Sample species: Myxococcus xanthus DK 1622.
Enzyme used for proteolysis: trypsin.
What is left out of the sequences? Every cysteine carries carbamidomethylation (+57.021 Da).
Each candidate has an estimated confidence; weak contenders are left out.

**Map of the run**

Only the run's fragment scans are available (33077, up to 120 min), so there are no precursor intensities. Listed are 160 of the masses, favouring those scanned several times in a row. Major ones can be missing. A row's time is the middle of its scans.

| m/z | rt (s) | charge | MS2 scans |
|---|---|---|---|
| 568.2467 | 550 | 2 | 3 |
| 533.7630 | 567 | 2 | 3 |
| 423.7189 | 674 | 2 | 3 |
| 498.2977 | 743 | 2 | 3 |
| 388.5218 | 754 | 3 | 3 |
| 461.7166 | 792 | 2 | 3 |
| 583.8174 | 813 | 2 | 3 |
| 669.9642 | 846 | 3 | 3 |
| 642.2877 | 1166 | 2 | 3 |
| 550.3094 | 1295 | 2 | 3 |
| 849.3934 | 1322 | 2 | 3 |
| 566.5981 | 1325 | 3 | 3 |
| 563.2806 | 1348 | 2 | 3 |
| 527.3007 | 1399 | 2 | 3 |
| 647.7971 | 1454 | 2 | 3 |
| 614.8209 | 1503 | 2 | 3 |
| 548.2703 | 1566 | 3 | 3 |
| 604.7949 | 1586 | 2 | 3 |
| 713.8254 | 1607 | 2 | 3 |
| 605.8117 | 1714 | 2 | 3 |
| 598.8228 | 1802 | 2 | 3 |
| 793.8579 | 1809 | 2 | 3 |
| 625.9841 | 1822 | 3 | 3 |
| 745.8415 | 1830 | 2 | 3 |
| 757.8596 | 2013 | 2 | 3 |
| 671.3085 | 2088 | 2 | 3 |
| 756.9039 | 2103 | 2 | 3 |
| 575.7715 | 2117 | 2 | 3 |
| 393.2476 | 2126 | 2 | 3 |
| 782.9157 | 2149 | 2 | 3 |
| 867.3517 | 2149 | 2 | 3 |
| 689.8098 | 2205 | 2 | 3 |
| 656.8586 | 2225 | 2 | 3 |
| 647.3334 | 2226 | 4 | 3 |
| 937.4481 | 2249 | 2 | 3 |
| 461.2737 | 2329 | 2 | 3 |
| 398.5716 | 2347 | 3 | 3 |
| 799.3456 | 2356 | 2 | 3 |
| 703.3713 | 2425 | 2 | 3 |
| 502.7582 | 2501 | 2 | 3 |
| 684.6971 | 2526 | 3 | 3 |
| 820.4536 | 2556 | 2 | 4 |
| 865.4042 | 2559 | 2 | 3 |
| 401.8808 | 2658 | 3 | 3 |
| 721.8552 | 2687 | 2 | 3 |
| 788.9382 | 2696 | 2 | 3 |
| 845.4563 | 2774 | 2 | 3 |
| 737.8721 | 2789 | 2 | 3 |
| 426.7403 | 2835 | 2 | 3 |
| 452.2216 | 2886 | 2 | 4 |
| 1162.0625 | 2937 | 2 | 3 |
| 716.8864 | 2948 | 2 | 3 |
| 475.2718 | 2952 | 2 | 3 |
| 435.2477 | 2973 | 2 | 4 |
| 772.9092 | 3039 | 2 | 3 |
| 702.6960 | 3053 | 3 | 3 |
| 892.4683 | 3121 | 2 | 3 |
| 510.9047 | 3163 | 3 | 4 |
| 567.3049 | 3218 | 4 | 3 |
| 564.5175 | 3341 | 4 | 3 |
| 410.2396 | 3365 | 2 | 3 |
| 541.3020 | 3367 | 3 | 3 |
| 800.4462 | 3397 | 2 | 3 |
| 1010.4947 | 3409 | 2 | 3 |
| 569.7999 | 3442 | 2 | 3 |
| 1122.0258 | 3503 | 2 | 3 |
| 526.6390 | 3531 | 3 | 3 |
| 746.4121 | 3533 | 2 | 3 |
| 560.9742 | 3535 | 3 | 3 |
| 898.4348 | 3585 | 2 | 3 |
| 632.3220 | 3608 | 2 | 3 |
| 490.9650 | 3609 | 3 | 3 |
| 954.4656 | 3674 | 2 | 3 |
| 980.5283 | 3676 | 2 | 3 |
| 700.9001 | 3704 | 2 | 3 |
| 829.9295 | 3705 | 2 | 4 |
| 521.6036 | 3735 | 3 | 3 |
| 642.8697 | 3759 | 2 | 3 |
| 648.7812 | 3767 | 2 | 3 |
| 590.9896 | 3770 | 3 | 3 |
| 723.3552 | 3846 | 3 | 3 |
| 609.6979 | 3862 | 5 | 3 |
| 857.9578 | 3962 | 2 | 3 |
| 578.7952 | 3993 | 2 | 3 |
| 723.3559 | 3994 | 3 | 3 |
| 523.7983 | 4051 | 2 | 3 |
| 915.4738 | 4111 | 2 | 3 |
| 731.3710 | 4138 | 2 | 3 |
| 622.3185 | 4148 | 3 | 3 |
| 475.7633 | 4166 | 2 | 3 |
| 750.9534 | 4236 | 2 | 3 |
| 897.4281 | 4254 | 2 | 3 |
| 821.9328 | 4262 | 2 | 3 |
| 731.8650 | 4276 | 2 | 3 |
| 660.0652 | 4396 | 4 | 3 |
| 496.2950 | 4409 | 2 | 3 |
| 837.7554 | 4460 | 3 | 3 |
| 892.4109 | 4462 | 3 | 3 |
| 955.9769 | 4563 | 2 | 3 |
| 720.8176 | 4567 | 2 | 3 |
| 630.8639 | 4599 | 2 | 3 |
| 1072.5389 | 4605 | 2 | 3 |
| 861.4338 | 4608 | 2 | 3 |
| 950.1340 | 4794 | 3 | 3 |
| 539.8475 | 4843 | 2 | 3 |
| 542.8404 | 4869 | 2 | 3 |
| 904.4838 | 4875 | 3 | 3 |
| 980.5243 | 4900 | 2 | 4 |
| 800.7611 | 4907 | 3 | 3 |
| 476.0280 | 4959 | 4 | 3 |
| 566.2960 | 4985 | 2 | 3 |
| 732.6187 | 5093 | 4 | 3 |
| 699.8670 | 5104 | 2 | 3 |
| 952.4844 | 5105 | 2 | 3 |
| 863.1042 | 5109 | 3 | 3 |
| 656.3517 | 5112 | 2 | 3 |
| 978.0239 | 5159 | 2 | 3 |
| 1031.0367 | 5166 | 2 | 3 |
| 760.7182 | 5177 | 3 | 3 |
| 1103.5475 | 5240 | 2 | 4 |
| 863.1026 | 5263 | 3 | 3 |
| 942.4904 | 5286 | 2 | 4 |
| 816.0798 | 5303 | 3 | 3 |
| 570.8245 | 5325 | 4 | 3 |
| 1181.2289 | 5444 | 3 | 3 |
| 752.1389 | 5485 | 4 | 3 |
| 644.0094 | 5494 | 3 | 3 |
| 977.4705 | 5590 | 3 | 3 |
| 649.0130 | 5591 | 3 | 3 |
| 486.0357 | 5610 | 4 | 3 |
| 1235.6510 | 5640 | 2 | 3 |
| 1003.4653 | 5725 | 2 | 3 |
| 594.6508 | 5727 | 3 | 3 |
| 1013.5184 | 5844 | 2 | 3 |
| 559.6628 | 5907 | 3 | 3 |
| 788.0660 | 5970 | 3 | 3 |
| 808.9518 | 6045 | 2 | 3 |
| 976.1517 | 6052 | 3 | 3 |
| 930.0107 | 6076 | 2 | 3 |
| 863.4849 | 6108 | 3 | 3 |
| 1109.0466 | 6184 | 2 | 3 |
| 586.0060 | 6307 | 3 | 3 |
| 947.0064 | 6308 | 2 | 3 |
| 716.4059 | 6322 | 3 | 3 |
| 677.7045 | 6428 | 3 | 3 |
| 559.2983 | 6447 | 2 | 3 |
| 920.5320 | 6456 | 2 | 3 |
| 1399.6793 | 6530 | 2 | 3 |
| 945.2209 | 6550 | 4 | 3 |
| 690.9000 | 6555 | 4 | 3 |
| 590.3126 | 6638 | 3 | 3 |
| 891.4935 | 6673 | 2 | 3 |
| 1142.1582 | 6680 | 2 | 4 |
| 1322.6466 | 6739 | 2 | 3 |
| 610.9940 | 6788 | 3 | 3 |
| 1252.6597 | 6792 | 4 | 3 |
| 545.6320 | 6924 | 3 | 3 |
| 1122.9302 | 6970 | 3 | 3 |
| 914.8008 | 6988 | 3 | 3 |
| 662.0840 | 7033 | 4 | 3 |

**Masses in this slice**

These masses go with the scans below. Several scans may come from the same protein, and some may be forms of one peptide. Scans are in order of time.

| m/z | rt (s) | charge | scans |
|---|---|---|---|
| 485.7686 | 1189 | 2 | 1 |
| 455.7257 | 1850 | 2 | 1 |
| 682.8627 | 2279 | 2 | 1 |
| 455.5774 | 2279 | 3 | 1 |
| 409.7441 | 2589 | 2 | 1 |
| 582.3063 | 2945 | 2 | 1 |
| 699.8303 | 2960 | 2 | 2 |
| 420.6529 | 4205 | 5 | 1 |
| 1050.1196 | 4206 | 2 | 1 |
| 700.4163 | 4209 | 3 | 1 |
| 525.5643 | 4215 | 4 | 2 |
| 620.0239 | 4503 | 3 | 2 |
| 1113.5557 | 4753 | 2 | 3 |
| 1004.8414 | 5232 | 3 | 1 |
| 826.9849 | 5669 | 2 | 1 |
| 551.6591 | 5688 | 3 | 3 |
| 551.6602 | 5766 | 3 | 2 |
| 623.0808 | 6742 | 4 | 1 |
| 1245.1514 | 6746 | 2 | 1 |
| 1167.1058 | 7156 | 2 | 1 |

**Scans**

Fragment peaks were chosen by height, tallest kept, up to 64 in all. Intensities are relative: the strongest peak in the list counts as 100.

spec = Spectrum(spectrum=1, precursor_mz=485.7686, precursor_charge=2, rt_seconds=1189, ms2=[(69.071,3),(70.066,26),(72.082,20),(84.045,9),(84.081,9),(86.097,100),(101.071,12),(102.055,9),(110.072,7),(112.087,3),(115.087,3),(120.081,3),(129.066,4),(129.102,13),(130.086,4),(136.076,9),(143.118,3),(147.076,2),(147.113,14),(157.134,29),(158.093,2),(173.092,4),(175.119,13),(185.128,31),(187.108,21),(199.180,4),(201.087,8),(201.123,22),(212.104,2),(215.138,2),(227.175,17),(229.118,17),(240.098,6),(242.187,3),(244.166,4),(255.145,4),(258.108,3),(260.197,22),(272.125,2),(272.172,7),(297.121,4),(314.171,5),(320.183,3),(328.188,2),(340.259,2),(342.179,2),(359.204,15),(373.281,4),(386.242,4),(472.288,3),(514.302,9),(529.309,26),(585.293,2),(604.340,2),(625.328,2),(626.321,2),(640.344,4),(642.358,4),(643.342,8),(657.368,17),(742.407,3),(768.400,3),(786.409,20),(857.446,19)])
Candidate: IAEQGLSPR
Certainty: 99%
From: O-methyltransferase (MXAN_3569, Q1D6G4)
Peak labels: {"immonium P": 70.066, "immonium E-H2O": 84.045, "immonium L/I": 86.097, "immonium Q": 101.071, "immonium E": 102.055, "immonium R-NH3": 112.087, "a2": 157.134, "y1-NH3": 158.093, "AE-CO internal": 173.092, "y1": 175.119, "b2": 185.128, "AE internal": 201.087, "LS internal": 201.123, "EQ-H2O internal": 240.098, "y2-NH3": 255.145, "EQ internal": 258.108, "y2": 272.172, "b3": 314.171, "y6-H2O++": 320.183, "y3-NH3": 342.179, "y3": 359.204, "y4": 472.288, "y5": 529.309, "y6-NH3": 640.344, "y6": 657.368, "y7-H2O": 768.400, "y7": 786.409, "y8": 857.446}

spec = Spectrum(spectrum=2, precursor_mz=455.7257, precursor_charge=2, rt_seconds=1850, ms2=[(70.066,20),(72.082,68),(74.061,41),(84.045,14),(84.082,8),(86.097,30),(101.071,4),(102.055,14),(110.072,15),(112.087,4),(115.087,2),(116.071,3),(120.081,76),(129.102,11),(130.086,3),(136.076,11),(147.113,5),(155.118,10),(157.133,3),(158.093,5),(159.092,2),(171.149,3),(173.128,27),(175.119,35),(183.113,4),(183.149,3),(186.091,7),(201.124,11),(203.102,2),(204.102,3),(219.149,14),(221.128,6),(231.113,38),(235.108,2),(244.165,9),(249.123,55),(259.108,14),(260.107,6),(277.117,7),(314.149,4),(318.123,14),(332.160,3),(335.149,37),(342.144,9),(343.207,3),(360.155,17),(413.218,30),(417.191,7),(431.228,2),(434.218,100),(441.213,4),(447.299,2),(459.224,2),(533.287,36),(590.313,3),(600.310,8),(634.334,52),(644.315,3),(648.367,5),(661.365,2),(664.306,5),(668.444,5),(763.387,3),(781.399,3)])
Candidate: EFTVVCR
Certainty: 99%
From: Aconitate hydratase (acnA, Q1DCK3)
Peak labels: {"immonium V": 72.082, "immonium T": 74.061, "immonium E-H2O": 84.045, "a1": 102.055, "immonium R-NH3": 112.087, "immonium F": 120.081, "y1-NH3": 158.093, "TV-CO internal": 173.128, "y1": 175.119, "TV-H2O internal": 183.113, "TV internal": 201.124, "a2": 249.123, "b2-H2O": 259.108, "VC internal": 260.107, "b2": 277.117, "y2-NH3": 318.123, "y2": 335.149, "b3-H2O": 360.155, "y3-NH3": 417.191, "y3": 434.218, "b4-H2O": 459.224, "y4": 533.287, "y5": 634.334, "y6-H2O": 763.387, "y6": 781.399}

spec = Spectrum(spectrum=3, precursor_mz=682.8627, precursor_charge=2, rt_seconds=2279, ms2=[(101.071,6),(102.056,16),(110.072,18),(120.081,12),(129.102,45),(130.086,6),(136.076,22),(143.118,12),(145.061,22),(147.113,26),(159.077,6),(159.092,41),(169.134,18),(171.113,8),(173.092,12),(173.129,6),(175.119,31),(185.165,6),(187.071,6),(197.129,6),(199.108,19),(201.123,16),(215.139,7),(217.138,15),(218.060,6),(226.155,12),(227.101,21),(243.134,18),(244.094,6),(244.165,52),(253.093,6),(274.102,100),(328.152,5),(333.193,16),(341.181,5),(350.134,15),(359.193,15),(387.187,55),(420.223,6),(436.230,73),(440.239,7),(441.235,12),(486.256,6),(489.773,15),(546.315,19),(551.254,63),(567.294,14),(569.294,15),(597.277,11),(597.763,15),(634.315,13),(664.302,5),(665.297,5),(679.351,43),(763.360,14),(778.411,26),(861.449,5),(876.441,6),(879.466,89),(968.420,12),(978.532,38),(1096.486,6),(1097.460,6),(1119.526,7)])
Candidate: SGELVTVKDGFGR
Certainty: 99%
From: Large ribosomal subunit protein bL9 (rplI, Q1D289)
Peak labels: {"immonium E": 102.056, "immonium F": 120.081, "b2": 145.061, "GE-CO internal": 159.077, "VT-CO internal": 173.129, "y1": 175.119, "GE internal": 187.071, "VT internal": 201.123, "EL-CO internal": 215.139, "EL internal": 243.134, "b3": 274.102, "a4": 359.193, "b4": 387.187, "y4": 436.230, "y8++": 440.239, "b5": 486.256, "y9++": 489.773, "y10++": 546.315, "y5": 551.254, "b11++": 567.294, "b6-H2O": 569.294, "y6": 679.351, "y7": 778.411, "y8-H2O": 861.449, "y8": 879.466, "y9": 978.532}
Likely interfering peptide: LMNEIESEVSGR (2+, m/z 682.32): y6 634.315, y7 763.360, y8 876.441, y10 1119.526

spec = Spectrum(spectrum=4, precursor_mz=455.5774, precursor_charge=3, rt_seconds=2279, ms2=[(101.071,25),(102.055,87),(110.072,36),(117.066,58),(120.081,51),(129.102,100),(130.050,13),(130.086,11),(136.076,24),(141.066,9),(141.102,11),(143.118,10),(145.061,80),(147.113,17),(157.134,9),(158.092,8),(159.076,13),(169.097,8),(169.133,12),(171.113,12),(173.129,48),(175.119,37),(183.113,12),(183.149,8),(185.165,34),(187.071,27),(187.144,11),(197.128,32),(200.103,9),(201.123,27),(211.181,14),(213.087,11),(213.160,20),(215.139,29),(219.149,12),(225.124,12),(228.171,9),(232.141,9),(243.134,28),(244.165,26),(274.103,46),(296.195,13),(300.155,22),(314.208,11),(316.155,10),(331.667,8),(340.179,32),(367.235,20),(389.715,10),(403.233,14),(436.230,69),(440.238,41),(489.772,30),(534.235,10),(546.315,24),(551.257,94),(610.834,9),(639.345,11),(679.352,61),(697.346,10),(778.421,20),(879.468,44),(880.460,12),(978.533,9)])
Same neutral mass as scan 3, in a different charge state and at about the same time. Shared peaks include that scan's y5, y6, y7, y8, y8++, y9, y9++ and y10++.
Candidate: SGELVTVKDGFGR
Certainty: 99%
From: Large ribosomal subunit protein bL9 (rplI, Q1D289)
Peak labels: {"immonium E": 102.055, "a2": 117.066, "immonium F": 120.081, "b2": 145.061, "y1-NH3": 158.092, "GE-CO internal": 159.076, "VT-CO internal": 173.129, "y1": 175.119, "VT-H2O internal": 183.113, "LV-CO internal": 185.165, "GE internal": 187.071, "VT internal": 201.123, "LV internal": 213.160, "EL-CO internal": 215.139, "EL-H2O internal": 225.124, "VK internal": 228.171, "y2": 232.141, "EL internal": 243.134, "b3": 274.103, "LVT-H2O internal": 296.195, "GEL internal": 300.155, "LVT internal": 314.208, "y6-NH3++": 331.667, "y6++": 340.179, "y7++": 389.715, "y4": 436.230, "y8++": 440.238, "y9++": 489.772, "y5-NH3": 534.235, "y10++": 546.315, "y5": 551.257, "y11++": 610.834, "y12++": 639.345, "y6": 679.352, "y7": 778.421, "y8": 879.468, "y9": 978.533}

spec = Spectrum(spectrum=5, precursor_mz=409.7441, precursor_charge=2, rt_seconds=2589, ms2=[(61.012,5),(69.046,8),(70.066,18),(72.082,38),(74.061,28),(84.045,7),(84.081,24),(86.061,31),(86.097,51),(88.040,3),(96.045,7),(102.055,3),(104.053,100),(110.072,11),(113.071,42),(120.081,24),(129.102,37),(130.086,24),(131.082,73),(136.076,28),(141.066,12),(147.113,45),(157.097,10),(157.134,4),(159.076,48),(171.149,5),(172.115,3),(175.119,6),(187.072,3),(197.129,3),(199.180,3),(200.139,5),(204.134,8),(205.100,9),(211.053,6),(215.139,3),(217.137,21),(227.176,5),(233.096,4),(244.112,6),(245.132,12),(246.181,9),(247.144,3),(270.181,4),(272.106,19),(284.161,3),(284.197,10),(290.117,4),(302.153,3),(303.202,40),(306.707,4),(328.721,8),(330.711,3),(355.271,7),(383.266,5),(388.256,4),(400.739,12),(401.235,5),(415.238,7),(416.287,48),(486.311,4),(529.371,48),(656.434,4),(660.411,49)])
Candidate: GTMLLGVK
Certainty: 99%
From: Aconitate hydratase (acnA, Q1DCK3)
Peak labels: {"immonium V": 72.082, "immonium T": 74.061, "immonium K-NH3": 84.081, "immonium L/I": 86.097, "immonium M": 104.053, "y1-H2O": 129.102, "y1-NH3": 130.086, "a2": 131.082, "b2-H2O": 141.066, "y1": 147.113, "GV internal": 157.097, "b2": 159.076, "LL-CO internal": 199.180, "TM-CO internal": 205.100, "ML-CO internal": 217.137, "LL internal": 227.176, "TM internal": 233.096, "ML internal": 245.132, "y2": 246.181, "LGV internal": 270.181, "b3-H2O": 272.106, "LLG internal": 284.197, "b3": 290.117, "y3": 303.202, "y6++": 330.711, "LLGV internal": 383.266, "precursor-H2O++": 400.739, "precursor-NH3++": 401.235, "MLLG internal": 415.238, "y4": 416.287, "y5": 529.371, "y6": 660.411}

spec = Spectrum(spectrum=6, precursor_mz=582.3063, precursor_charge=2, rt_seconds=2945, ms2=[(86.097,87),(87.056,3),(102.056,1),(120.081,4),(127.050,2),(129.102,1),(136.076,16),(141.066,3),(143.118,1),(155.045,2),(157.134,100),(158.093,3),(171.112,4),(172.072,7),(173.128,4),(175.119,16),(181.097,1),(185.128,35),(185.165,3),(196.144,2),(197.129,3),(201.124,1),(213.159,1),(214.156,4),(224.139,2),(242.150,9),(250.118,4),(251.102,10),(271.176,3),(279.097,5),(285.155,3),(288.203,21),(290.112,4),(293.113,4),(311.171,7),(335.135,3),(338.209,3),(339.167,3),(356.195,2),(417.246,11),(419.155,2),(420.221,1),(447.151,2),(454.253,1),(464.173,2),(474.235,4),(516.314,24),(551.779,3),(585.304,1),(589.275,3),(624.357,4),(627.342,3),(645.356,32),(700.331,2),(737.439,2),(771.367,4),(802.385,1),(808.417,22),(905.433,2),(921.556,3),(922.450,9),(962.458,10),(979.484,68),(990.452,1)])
Candidate: ALGNYEVELR
Certainty: 99%
From: Large ribosomal subunit protein bL9 (rplI, Q1D289)
Peak labels: {"immonium L/I": 86.097, "immonium N": 87.056, "immonium E": 102.056, "immonium Y": 136.076, "LG-CO internal": 143.118, "a2": 157.134, "y1-NH3": 158.093, "LG internal": 171.112, "GN internal": 172.072, "y1": 175.119, "b2": 185.128, "a3": 214.156, "b3-H2O": 224.139, "b3": 242.150, "y2-NH3": 271.176, "LGN internal": 285.155, "y2": 288.203, "YE internal": 293.113, "GNY internal": 335.135, "b4-NH3": 339.167, "b4": 356.195, "y3": 417.246, "y4": 516.314, "y5-H2O": 627.342, "y5": 645.356, "y6": 808.417, "y7-NH3": 905.433, "y8-NH3": 962.458, "y8": 979.484}

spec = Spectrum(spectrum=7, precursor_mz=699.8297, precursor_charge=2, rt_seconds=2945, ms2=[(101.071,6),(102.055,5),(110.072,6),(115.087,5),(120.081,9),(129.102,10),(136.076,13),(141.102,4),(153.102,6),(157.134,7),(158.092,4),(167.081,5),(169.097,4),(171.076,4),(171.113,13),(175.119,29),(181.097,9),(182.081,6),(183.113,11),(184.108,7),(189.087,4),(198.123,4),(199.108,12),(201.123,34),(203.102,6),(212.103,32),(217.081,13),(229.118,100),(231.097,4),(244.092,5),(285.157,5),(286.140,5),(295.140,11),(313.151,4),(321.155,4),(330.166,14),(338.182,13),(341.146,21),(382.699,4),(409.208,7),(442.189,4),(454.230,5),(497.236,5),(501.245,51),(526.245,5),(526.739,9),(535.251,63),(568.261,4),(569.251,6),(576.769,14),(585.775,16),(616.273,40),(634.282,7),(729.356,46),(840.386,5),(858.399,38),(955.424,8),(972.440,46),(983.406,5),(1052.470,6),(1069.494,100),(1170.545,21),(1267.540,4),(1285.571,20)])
Candidate: IDTPNELDYYR
Certainty: 99%
From: Aconitate hydratase (acnA, Q1DCK3)
Peak labels: {"immonium E": 102.055, "immonium Y": 136.076, "y1-NH3": 158.092, "TP-CO internal": 171.113, "y1": 175.119, "TP-H2O internal": 181.097, "PN-CO internal": 184.108, "DT-CO internal": 189.087, "TP internal": 199.108, "a2": 201.123, "PN internal": 212.103, "DT internal": 217.081, "b2": 229.118, "NE internal": 244.092, "TPN-H2O internal": 295.140, "TPN internal": 313.151, "y2-NH3": 321.155, "b3": 330.166, "y2": 338.182, "PNE internal": 341.146, "b4-H2O": 409.208, "TPNE internal": 442.189, "PNEL internal": 454.230, "y3": 501.245, "y8-H2O++": 526.245, "y8-NH3++": 526.739, "y8++": 535.251, "y9-H2O++": 576.769, "y9++": 585.775, "y4": 616.273, "y10-H2O++": 634.282, "y5": 729.356, "y6-H2O": 840.386, "y6": 858.399, "y7-NH3": 955.424, "y7": 972.440, "y8-NH3": 1052.470, "y8": 1069.494, "y9": 1170.545, "y10": 1285.571}

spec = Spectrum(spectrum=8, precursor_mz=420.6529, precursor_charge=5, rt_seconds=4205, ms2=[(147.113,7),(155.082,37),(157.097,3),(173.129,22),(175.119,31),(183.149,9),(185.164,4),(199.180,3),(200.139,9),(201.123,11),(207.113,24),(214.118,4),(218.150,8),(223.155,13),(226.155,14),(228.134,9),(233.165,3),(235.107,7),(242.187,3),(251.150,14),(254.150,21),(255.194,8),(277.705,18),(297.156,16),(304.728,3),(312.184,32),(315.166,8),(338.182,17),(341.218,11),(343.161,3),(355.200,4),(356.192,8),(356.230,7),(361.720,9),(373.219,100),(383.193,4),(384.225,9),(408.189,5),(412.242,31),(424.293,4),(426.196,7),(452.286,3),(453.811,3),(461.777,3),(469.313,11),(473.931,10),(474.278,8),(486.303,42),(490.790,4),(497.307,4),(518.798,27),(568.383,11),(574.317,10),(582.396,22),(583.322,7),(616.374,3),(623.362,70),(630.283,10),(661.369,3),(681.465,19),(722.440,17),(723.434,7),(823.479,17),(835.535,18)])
Candidate: LKNLLVPGVEGGVTVHIPTR
Certainty: 99%
From: Aconitate hydratase (acnA, Q1DCK3)
Peak labels: {"PG internal": 155.082, "GV internal": 157.097, "VT-CO internal": 173.129, "y1": 175.119, "NL-CO internal": 200.139, "VT internal": 201.123, "GGV internal": 214.118, "HI-CO internal": 223.155, "b4-H2O++": 226.155, "NL internal": 228.134, "b2": 242.187, "HI internal": 251.150, "VPG internal": 254.150, "y5++": 312.184, "GGVT internal": 315.166, "TVH internal": 338.182, "NLL internal": 341.218, "GVEG internal": 343.161, "y3-NH3": 356.192, "b3": 356.230, "y6++": 361.720, "y3": 373.219, "PGVE internal": 383.193, "y7++": 412.242, "b4-NH3": 452.286, "y8++": 461.777, "b4": 469.313, "y4": 486.303, "y10++": 518.798, "y11-H2O++": 574.317, "b5": 582.396, "y11++": 583.322, "y5": 623.362, "y13++": 661.369, "b6": 681.465, "y7": 823.479, "b8": 835.535}

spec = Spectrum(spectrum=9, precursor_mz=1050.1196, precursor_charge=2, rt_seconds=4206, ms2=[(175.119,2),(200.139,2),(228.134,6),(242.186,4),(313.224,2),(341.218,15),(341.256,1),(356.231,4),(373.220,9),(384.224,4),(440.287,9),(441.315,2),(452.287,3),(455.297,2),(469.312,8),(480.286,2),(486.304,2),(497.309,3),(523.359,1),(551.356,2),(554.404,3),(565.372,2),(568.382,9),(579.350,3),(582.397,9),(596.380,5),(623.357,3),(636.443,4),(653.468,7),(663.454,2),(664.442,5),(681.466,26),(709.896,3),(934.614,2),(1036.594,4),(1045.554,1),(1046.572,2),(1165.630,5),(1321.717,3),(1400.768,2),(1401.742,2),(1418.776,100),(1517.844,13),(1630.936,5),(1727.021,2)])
Same neutral mass as scan 8, at another charge and at about the same time. Shared peaks include that scan's b3, b4, b5, b6, y1, y3, y4 and y5.
Candidate: LKNLLVPGVEGGVTVHIPTR
Certainty: 99%
From: Aconitate hydratase (acnA, Q1DCK3)
Peak labels: {"y1": 175.119, "NL-CO internal": 200.139, "NL internal": 228.134, "b2": 242.186, "NLL internal": 341.218, "b3": 356.231, "y3": 373.220, "NLLV internal": 440.287, "a4": 441.315, "b4-NH3": 452.287, "b4": 469.312, "y4": 486.304, "a5": 554.404, "b5-NH3": 565.372, "b5": 582.397, "y5": 623.357, "a6": 653.468, "b6-H2O": 663.454, "b6-NH3": 664.442, "b6": 681.466, "y14++": 709.896, "b9": 934.614, "y10": 1036.594, "y11": 1165.630, "y13": 1321.717, "y14-H2O": 1400.768, "y14-NH3": 1401.742, "y14": 1418.776, "y15": 1517.844, "y16": 1630.936, "b17": 1727.021}

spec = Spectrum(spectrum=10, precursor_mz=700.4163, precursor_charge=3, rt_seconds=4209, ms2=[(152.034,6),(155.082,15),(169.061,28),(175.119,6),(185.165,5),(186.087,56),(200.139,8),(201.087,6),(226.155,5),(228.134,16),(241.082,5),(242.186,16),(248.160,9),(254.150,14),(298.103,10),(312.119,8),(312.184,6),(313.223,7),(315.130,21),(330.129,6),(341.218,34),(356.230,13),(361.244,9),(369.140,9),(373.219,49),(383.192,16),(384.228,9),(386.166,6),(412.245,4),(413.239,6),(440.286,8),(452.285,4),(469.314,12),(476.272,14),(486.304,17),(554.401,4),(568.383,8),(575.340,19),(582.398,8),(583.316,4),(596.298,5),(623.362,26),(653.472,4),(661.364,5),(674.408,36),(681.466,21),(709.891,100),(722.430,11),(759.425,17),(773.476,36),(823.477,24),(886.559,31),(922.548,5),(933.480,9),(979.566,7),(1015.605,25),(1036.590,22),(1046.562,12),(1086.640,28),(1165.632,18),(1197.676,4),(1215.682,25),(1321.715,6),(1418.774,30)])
The same neutral mass as scan 8, at another charge and at about the same time. The peaks in common include scan 8's y3, y4, y5, y5++, y7, y7++, y11++ and y13++.
Candidate: LKNLLVPGVEGGVTVHIPTR
Certainty: 99%
From: Aconitate hydratase (acnA, Q1DCK3)
Peak labels: {"PG internal": 155.082, "y1": 175.119, "NL-CO internal": 200.139, "b4-H2O++": 226.155, "NL internal": 228.134, "b2": 242.186, "VPG internal": 254.150, "y5++": 312.184, "NLL internal": 341.218, "b3": 356.230, "y3": 373.219, "PGVE internal": 383.192, "y7++": 412.245, "NLLV internal": 440.286, "b4-NH3": 452.285, "b4": 469.314, "y4": 486.304, "a5": 554.401, "b5": 582.398, "y11++": 583.316, "y5": 623.362, "a6": 653.472, "y13++": 661.364, "b6": 681.466, "y14++": 709.891, "y6": 722.430, "y15++": 759.425, "y7": 823.477, "y8": 922.548, "y9": 979.566, "y10": 1036.590, "y11": 1165.632, "y13": 1321.715, "y14": 1418.774}
Likely interfering peptide: GQEAELVVVDLTK (2+, m/z 700.88): b2 186.087, y2 248.160, b3 315.130, y3 361.244, b4 386.166, y4 476.272, y5 575.340, y6 674.408, y7 773.476, y8 886.559, y9 1015.605, y10 1086.640, y11 1215.682

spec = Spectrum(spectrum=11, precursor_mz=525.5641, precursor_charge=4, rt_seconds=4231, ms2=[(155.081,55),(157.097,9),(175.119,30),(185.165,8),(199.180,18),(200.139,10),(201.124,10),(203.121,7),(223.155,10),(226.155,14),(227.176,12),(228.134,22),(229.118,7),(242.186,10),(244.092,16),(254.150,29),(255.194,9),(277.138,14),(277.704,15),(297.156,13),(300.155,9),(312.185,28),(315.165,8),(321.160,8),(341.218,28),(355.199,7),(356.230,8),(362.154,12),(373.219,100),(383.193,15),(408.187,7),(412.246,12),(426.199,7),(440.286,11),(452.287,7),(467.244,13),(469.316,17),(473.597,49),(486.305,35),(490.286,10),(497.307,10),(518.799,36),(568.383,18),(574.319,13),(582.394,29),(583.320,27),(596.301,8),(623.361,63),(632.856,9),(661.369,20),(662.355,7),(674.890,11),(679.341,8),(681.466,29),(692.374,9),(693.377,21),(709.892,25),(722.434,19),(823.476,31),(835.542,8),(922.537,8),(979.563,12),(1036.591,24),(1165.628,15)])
Same neutral mass as scan 10, in a different charge state and at about the same time. Recurring here: that scan's y7++, y8, y9, y10, y11, y11++, y13++ and y14++.
Candidate: LKNLLVPGVEGGVTVHIPTR
Certainty: 99%
From: Aconitate hydratase (acnA, Q1DCK3)
Peak labels: {"PG internal": 155.081, "GV internal": 157.097, "y1": 175.119, "LL-CO internal": 199.180, "NL-CO internal": 200.139, "VT internal": 201.124, "b4-H2O++": 226.155, "LL internal": 227.176, "NL internal": 228.134, "VE internal": 229.118, "b2": 242.186, "EGG internal": 244.092, "VPG internal": 254.150, "y5++": 312.185, "GGVT internal": 315.165, "NLL internal": 341.218, "b3": 356.230, "y3": 373.219, "PGVE internal": 383.193, "y7++": 412.246, "NLLV internal": 440.286, "b4-NH3": 452.287, "b4": 469.316, "y14+++": 473.597, "y4": 486.305, "y9++": 490.286, "y10++": 518.799, "y11-H2O++": 574.319, "b5": 582.394, "y11++": 583.320, "y5": 623.361, "y12++": 632.856, "y13++": 661.369, "b6": 681.466, "y14++": 709.892, "y6": 722.434, "y7": 823.476, "b8": 835.542, "y8": 922.537, "y9": 979.563, "y10": 1036.591, "y11": 1165.628}

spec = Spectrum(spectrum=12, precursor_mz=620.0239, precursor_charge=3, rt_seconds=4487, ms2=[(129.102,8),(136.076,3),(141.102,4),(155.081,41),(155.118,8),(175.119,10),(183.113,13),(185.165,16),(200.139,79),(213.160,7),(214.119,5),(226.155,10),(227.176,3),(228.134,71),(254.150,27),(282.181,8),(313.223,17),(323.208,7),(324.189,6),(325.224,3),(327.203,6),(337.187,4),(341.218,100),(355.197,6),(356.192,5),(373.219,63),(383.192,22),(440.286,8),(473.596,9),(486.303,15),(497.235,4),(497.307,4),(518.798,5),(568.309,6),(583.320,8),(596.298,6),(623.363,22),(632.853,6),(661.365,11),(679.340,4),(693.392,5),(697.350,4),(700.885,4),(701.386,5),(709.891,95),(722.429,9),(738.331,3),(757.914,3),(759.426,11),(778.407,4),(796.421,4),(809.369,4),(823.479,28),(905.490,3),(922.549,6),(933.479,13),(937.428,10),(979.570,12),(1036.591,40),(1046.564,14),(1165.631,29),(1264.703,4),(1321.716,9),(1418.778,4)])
Against scan 9, the neutral mass is about 241.17 Da lighter. The peaks in common include that scan's y3, y4, y5, y10, y11, y13, y14 and y14++. Moved by the same mass: that scan's b4 to 228.134 (b2 here), b5 to 341.218 (b3 here), b6 to 440.286 (b4 here).
Candidate: NLLVPGVEGGVTVHIPTR
Certainty: 99%
From: Aconitate hydratase (acnA, Q1DCK3)
Peak labels: {"PG internal": 155.081, "y1": 175.119, "a2": 200.139, "GGV internal": 214.119, "LL internal": 227.176, "b2": 228.134, "VPG internal": 254.150, "a3": 313.223, "b3-H2O": 323.208, "b3-NH3": 324.189, "b3": 341.218, "y3-NH3": 356.192, "y3": 373.219, "PGVE internal": 383.192, "b4": 440.286, "y4": 486.303, "PGVEGG internal": 497.235, "y10++": 518.798, "y11++": 583.320, "y5": 623.363, "y12++": 632.853, "y13++": 661.365, "y14-H2O++": 700.885, "y14-H2O++ iso1": 701.386, "y14++": 709.891, "y6": 722.429, "y15++": 759.426, "y7": 823.479, "y8": 922.549, "y9": 979.570, "y10": 1036.591, "y11": 1165.631, "y12": 1264.703, "y13": 1321.716, "y14": 1418.778}
Likely interfering peptide: LVGGVAVINVGAATETEMK (3+, m/z 620.34): b2 213.160, b4 327.203, b6 497.307, y6 738.331, y7 809.369, y9 937.428

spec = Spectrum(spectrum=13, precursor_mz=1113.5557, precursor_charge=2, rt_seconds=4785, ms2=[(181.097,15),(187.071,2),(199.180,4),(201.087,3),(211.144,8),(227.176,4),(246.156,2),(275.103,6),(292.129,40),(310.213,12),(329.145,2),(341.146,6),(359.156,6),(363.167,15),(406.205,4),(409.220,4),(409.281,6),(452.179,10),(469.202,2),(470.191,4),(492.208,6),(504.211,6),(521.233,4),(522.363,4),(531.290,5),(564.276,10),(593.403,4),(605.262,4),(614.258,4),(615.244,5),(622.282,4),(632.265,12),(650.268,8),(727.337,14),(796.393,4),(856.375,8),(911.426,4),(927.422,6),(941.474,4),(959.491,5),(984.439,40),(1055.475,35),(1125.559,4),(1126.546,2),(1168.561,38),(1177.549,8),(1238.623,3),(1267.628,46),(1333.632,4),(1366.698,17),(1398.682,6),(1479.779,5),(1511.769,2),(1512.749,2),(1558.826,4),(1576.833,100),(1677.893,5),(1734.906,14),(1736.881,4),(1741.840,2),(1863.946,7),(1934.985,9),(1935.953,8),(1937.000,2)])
Candidate: YQAEGTPLVVLAGAEYGTGSSR
Certainty: 99%
From: Aconitate hydratase (acnA, Q1DCK3)
Peak labels: {"EG internal": 187.071, "AE internal": 201.087, "PL internal": 211.144, "b2-NH3": 275.103, "b2": 292.129, "PLV internal": 310.213, "QAE internal": 329.145, "AEGT internal": 359.156, "b3": 363.167, "y4": 406.205, "PLVV internal": 409.281, "b4": 492.208, "PLVVL internal": 522.363, "y6": 564.276, "PLVVLA internal": 593.403, "b6-H2O": 632.265, "y7": 727.337, "y8": 856.375, "y9": 927.422, "b9-H2O": 941.474, "b9": 959.491, "y10": 984.439, "y11": 1055.475, "y12": 1168.561, "y13": 1267.628, "y14": 1366.698, "y15": 1479.779, "y16-H2O": 1558.826, "y16": 1576.833, "y17": 1677.893, "y18": 1734.906, "y19": 1863.946, "y20": 1934.985}

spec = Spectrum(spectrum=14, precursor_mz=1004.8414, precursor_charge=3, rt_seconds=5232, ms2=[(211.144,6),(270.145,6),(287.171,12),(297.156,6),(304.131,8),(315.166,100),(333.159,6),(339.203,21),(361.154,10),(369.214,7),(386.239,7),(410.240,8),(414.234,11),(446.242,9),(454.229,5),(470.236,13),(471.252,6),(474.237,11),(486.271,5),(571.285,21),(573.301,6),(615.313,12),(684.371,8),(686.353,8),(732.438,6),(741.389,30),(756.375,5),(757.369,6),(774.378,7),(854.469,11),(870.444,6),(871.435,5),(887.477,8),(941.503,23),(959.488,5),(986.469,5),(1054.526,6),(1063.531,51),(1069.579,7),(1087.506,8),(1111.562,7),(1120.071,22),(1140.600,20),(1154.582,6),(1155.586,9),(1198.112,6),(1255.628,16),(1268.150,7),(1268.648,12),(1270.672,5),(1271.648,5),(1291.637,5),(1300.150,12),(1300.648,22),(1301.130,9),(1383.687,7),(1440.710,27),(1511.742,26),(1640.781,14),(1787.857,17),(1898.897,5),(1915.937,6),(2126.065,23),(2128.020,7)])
Candidate: SNLVGM[Oxidation]GVLPLQFEAGQDAQSLGLTGHEK
Certainty: 99%
From: Aconitate hydratase (acnA, Q1DCK3)
Peak labels: {"LP internal": 211.144, "a3": 287.171, "b3-H2O": 297.156, "VGM[Oxidation] internal": 304.131, "b3": 315.166, "PLQ internal": 339.203, "VGM[Oxidation]G internal": 361.154, "a4": 386.239, "b4": 414.234, "b5-NH3": 454.229, "y4": 470.236, "b5": 471.252, "PLQF internal": 486.271, "y5": 571.285, "PLQFE internal": 615.313, "y6": 684.371, "PLQFEA internal": 686.353, "y7": 741.389, "y15++": 756.375, "b8-NH3": 757.369, "b8": 774.378, "y8": 854.469, "b9-NH3": 870.444, "b9": 887.477, "y9": 941.503, "y20-H2O++": 1054.526, "y20++": 1063.531, "y10": 1069.579, "y21-NH3++": 1111.562, "y21++": 1120.071, "y11": 1140.600, "y23++": 1198.112, "y12": 1255.628, "y25-CH4SO++": 1268.150, "y25-CH4SO++ iso1": 1268.648, "y24++": 1271.648, "y25-NH3++": 1291.637, "y25++": 1300.150, "y25++ iso1": 1300.648, "y13": 1383.687, "y14": 1440.710, "y15": 1511.742, "y16": 1640.781, "y17": 1787.857, "y18-NH3": 1898.897, "y18": 1915.937, "y20": 2126.065}

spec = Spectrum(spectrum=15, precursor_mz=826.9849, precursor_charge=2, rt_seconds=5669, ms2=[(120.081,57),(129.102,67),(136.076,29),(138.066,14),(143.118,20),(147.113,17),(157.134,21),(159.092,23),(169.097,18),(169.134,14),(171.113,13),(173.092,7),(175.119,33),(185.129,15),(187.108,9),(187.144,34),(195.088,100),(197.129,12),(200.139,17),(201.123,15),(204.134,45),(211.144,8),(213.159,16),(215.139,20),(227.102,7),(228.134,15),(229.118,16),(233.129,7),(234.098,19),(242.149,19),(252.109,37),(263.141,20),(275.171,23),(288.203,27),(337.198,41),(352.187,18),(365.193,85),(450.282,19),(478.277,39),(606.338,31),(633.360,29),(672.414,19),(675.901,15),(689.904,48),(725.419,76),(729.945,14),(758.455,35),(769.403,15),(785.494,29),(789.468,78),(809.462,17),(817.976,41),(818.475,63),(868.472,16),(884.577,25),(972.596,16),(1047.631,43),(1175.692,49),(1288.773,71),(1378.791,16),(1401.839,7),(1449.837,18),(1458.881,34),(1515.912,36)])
Candidate: HGGILQYVLRQLAKG
Certainty: 99%
From: Aconitate hydratase (acnA, Q1DCK3)
Peak labels: {"immonium Y": 136.076, "GI-CO internal": 143.118, "LA-CO internal": 157.134, "GI internal": 171.113, "LA internal": 185.129, "y2-NH3": 187.108, "b2": 195.088, "AK internal": 200.139, "y2": 204.134, "VL internal": 213.159, "GGI internal": 228.134, "b3-H2O": 234.098, "LQ internal": 242.149, "b3": 252.109, "YV internal": 263.141, "y3": 275.171, "a4": 337.198, "b4": 365.193, "a5": 450.282, "b5": 478.277, "b6": 606.338, "b11++": 633.360, "y6": 672.414, "b12++": 689.904, "b13++": 725.419, "y13++": 729.945, "y14++": 758.455, "b7": 769.403, "y7": 785.494, "b14++": 789.468, "precursor-H2O++": 817.976, "precursor-NH3++": 818.475, "b8": 868.472, "y8": 884.577, "y9": 1047.631, "y10": 1175.692, "y11": 1288.773, "b12": 1378.791, "y12": 1401.839, "b13": 1449.837, "y13": 1458.881, "y14": 1515.912}

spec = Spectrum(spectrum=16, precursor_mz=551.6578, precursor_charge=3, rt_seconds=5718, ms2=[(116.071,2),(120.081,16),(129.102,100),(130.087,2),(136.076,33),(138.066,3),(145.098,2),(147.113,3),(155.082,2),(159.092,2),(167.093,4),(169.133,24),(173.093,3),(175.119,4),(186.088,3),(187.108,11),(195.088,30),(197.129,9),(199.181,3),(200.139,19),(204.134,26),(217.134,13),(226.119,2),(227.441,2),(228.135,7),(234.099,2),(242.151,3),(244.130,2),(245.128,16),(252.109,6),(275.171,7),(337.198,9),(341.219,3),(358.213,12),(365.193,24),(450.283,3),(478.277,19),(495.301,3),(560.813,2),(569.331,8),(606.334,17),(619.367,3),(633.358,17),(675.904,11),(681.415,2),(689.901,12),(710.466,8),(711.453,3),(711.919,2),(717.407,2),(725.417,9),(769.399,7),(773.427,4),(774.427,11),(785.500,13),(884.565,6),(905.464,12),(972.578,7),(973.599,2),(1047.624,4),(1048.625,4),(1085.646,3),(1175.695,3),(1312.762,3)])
The same neutral mass as scan 15, at another charge. Shared peaks include scan 15's b12++, b13++, y2, y3, y7, y8, y9 and y10.
Candidate: HGGILQYVLRQLAKG
Certainty: 99%
From: Aconitate hydratase (acnA, Q1DCK3)
Peak labels: {"immonium Y": 136.076, "a2": 167.093, "y2-NH3": 187.108, "b2": 195.088, "AK internal": 200.139, "y2": 204.134, "GGI internal": 228.135, "b3-H2O": 234.099, "LQ internal": 242.151, "b3": 252.109, "y3": 275.171, "a4": 337.198, "GGIL internal": 341.219, "b4": 365.193, "a5": 450.283, "b5": 478.277, "b10-NH3++": 560.813, "b10++": 569.331, "b6": 606.334, "b11++": 633.358, "b12++": 689.901, "b13++": 725.417, "b7": 769.399, "y7": 785.500, "y8": 884.565, "y9": 1047.624, "y9 iso1": 1048.625, "y10": 1175.695}

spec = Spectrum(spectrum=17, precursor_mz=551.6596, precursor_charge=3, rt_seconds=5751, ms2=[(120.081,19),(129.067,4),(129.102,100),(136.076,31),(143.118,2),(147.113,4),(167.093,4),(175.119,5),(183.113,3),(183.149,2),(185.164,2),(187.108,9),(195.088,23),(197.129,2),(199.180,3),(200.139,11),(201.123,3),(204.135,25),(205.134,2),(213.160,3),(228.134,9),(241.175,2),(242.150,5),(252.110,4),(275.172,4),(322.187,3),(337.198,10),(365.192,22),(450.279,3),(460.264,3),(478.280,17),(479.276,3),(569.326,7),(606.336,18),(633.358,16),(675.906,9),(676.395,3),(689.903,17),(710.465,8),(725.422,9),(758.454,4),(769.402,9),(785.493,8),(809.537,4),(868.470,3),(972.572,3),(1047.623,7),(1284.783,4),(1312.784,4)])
Same neutral mass as scan 15, in a different charge state. Shared peaks include that scan's b11++, b12++, b13++, y2, y3, y7, y9 and y14++.
Candidate: HGGILQYVLRQLAKG
Certainty: 99%
From: Aconitate hydratase (acnA, Q1DCK3)
Peak labels: {"immonium Y": 136.076, "a2": 167.093, "VL-CO internal": 185.164, "y2-NH3": 187.108, "b2": 195.088, "AK internal": 200.139, "y2": 204.135, "VL internal": 213.160, "GGI internal": 228.134, "LQ internal": 242.150, "b3": 252.110, "y3": 275.172, "a4": 337.198, "b4": 365.192, "b5-H2O": 460.264, "b5": 478.280, "b10++": 569.326, "b6": 606.336, "b11++": 633.358, "b12++": 689.903, "b13++": 725.422, "y14++": 758.454, "b7": 769.402, "y7": 785.493, "b8": 868.470, "y9": 1047.623}

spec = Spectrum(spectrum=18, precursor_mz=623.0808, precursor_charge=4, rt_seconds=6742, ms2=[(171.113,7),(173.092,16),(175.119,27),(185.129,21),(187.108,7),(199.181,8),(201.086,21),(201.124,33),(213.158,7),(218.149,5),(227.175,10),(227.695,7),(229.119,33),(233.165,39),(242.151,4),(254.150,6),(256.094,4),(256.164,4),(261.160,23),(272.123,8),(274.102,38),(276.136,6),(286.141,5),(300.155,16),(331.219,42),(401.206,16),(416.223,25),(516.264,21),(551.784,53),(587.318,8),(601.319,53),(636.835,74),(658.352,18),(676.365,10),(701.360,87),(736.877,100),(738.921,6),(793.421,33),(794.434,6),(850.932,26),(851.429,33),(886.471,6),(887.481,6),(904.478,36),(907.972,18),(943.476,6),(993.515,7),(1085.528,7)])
Candidate: LFGSVTALDIAEAVAAEGQSIDRR
Certainty: 99%
From: Large ribosomal subunit protein bL9 (rplI, Q1D289)
Peak labels: {"AV internal": 171.113, "TA internal": 173.092, "y1": 175.119, "AL internal": 185.129, "SV internal": 187.108, "AE internal": 201.086, "VT internal": 201.124, "LD internal": 229.119, "a2": 233.165, "AVA internal": 242.151, "b2": 261.160, "AEA internal": 272.123, "ALD internal": 300.155, "y2": 331.219, "TALD internal": 401.206, "y7++": 416.223, "y9++": 516.264, "y10++": 551.784, "b6-H2O": 587.318, "y11++": 601.319, "y12++": 636.835, "b7-H2O": 658.352, "b7": 676.365, "y13++": 701.360, "y14++": 736.877, "y15++": 793.421, "y16++": 850.932, "y16++ iso1": 851.429, "b9-H2O": 886.471, "b9-H2O iso1": 887.481, "b9": 904.478, "y19++": 993.515, "y10-NH3": 1085.528}

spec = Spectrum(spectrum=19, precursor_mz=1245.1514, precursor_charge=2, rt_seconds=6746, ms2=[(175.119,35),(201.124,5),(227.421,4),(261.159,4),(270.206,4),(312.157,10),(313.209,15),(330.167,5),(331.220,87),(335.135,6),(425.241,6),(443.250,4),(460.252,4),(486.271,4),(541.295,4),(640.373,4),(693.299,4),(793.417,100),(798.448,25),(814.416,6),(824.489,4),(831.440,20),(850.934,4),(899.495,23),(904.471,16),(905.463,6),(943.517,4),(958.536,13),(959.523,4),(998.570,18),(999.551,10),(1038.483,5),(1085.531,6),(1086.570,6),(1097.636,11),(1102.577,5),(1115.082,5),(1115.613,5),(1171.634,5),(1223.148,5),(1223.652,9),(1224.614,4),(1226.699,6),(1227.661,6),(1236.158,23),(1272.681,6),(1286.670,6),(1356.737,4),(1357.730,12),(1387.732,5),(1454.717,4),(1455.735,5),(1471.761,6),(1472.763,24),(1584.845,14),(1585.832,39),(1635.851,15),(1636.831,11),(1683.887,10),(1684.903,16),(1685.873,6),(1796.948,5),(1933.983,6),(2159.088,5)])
Same neutral mass as scan 18, at another charge and at about the same time. Recurring here: scan 18's b2, b9, y1, y2, y15++ and y16++.
Candidate: LFGSVTALDIAEAVAAEGQSIDRR
Certainty: 90%
From: Large ribosomal subunit protein bL9 (rplI, Q1D289)
Peak labels: {"y1": 175.119, "VT internal": 201.124, "b2": 261.159, "y2-H2O": 313.209, "y2": 331.220, "b5-H2O": 486.271, "y15++": 793.417, "y7-NH3": 814.416, "y7": 831.440, "y16++": 850.934, "b9": 904.471, "b10-H2O": 999.551, "y10-NH3": 1085.531, "y21++": 1086.570, "y10": 1102.577, "y22++": 1115.082, "precursor-H2O++": 1236.158, "y12": 1272.681, "b14": 1387.732, "y14-H2O": 1454.717, "y14-NH3": 1455.735, "y14": 1472.763, "y15": 1585.832, "y17-NH3": 1796.948, "b22": 2159.088}

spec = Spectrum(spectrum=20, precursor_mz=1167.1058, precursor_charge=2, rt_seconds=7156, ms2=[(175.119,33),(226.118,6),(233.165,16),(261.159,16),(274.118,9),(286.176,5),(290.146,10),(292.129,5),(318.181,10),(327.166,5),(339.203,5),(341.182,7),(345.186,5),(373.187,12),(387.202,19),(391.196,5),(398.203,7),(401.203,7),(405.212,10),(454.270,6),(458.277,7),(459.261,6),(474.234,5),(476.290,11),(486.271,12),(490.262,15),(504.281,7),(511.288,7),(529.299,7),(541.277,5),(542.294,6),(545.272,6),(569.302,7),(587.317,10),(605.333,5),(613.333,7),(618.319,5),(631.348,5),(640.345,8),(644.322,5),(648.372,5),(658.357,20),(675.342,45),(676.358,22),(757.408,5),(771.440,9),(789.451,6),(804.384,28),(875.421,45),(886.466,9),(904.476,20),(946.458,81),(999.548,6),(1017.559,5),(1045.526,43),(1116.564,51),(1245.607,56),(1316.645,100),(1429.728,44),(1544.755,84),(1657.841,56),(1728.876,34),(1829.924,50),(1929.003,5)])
Relative to scan 19, this peptide measures about 156.09 Da lighter. Recurring here: that scan's b2, b9 and y1. Shifted by that mass: that scan's y7 to 675.342 (y6 here), y14 to 1316.645 (y13 here), y15 to 1429.728 (y14 here).
Candidate: LFGSVTALDIAEAVAAEGQSIDR
Certainty: 99%
From: Large ribosomal subunit protein bL9 (rplI, Q1D289)
Peak labels: {"y1": 175.119, "a2": 233.165, "b2": 261.159, "FGS-H2O internal": 274.118, "TAL internal": 286.176, "y2": 290.146, "FGS internal": 292.129, "b3": 318.181, "b4-H2O": 387.202, "FGSV internal": 391.196, "TALD internal": 401.203, "b4": 405.212, "a5": 476.290, "b5-H2O": 486.271, "y4": 490.262, "b5": 504.281, "b6-H2O": 587.317, "b6": 605.333, "y5": 618.319, "b7-H2O": 658.357, "y6": 675.342, "b8-H2O": 771.440, "b8": 789.451, "y7": 804.384, "y8": 875.421, "b9-H2O": 886.466, "b9": 904.476, "y9": 946.458, "b10-H2O": 999.548, "b10": 1017.559, "y10": 1045.526, "y11": 1116.564, "y12": 1245.607, "y13": 1316.645, "y14": 1429.728, "y15": 1544.755, "y16": 1657.841, "y17": 1728.876, "y18": 1829.924, "y19": 1929.003}

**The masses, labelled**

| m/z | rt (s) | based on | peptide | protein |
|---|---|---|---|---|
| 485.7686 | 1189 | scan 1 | IAEQGLSPR | O-methyltransferase (Q1D6G4) |
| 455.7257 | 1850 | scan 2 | EFTVVCR | acnA |
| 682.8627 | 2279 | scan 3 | SGELVTVKDGFGR | rplI |
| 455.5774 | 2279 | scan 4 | SGELVTVKDGFGR | rplI |
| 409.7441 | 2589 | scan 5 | GTMLLGVK | acnA |
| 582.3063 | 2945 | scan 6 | ALGNYEVELR | rplI |
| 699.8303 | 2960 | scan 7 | IDTPNELDYYR | acnA |
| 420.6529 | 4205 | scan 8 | LKNLLVPGVEGGVTVHIPTR | acnA |
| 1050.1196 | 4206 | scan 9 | LKNLLVPGVEGGVTVHIPTR | acnA |
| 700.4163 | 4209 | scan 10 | LKNLLVPGVEGGVTVHIPTR | acnA |
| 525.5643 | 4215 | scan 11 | LKNLLVPGVEGGVTVHIPTR | acnA |
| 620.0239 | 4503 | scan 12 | NLLVPGVEGGVTVHIPTR | acnA |
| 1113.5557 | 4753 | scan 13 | YQAEGTPLVVLAGAEYGTGSSR | acnA |
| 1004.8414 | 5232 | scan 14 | SNLVGM[Oxidation]GVLPLQFEAGQDAQSLGLTGHEK | acnA |
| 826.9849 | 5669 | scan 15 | HGGILQYVLRQLAKG | acnA |
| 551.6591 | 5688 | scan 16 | HGGILQYVLRQLAKG | acnA |
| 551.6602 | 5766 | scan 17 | HGGILQYVLRQLAKG | acnA |
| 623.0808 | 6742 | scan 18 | LFGSVTALDIAEAVAAEGQSIDRR | rplI |
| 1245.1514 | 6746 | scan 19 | LFGSVTALDIAEAVAAEGQSIDRR | rplI |
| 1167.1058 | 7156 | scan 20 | LFGSVTALDIAEAVAAEGQSIDR | rplI |

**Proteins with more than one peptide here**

- Scans 2, 5, 7, 8, 9, 10, 11, 12, 13, 14, 15, 16 and 17: 8 peptides of Aconitate hydratase (acnA, Q1DCK3). These scans cover residues 743-762, 774-795, 801-808, 821-849 and 877-909 of its 909 residues.
- Scans 3, 4, 6, 18, 19 and 20: 4 peptides of Large ribosomal subunit protein bL9 (rplI, Q1D289). These scans cover residues 15-27, 89-112 and 122-131 of its 147 residues.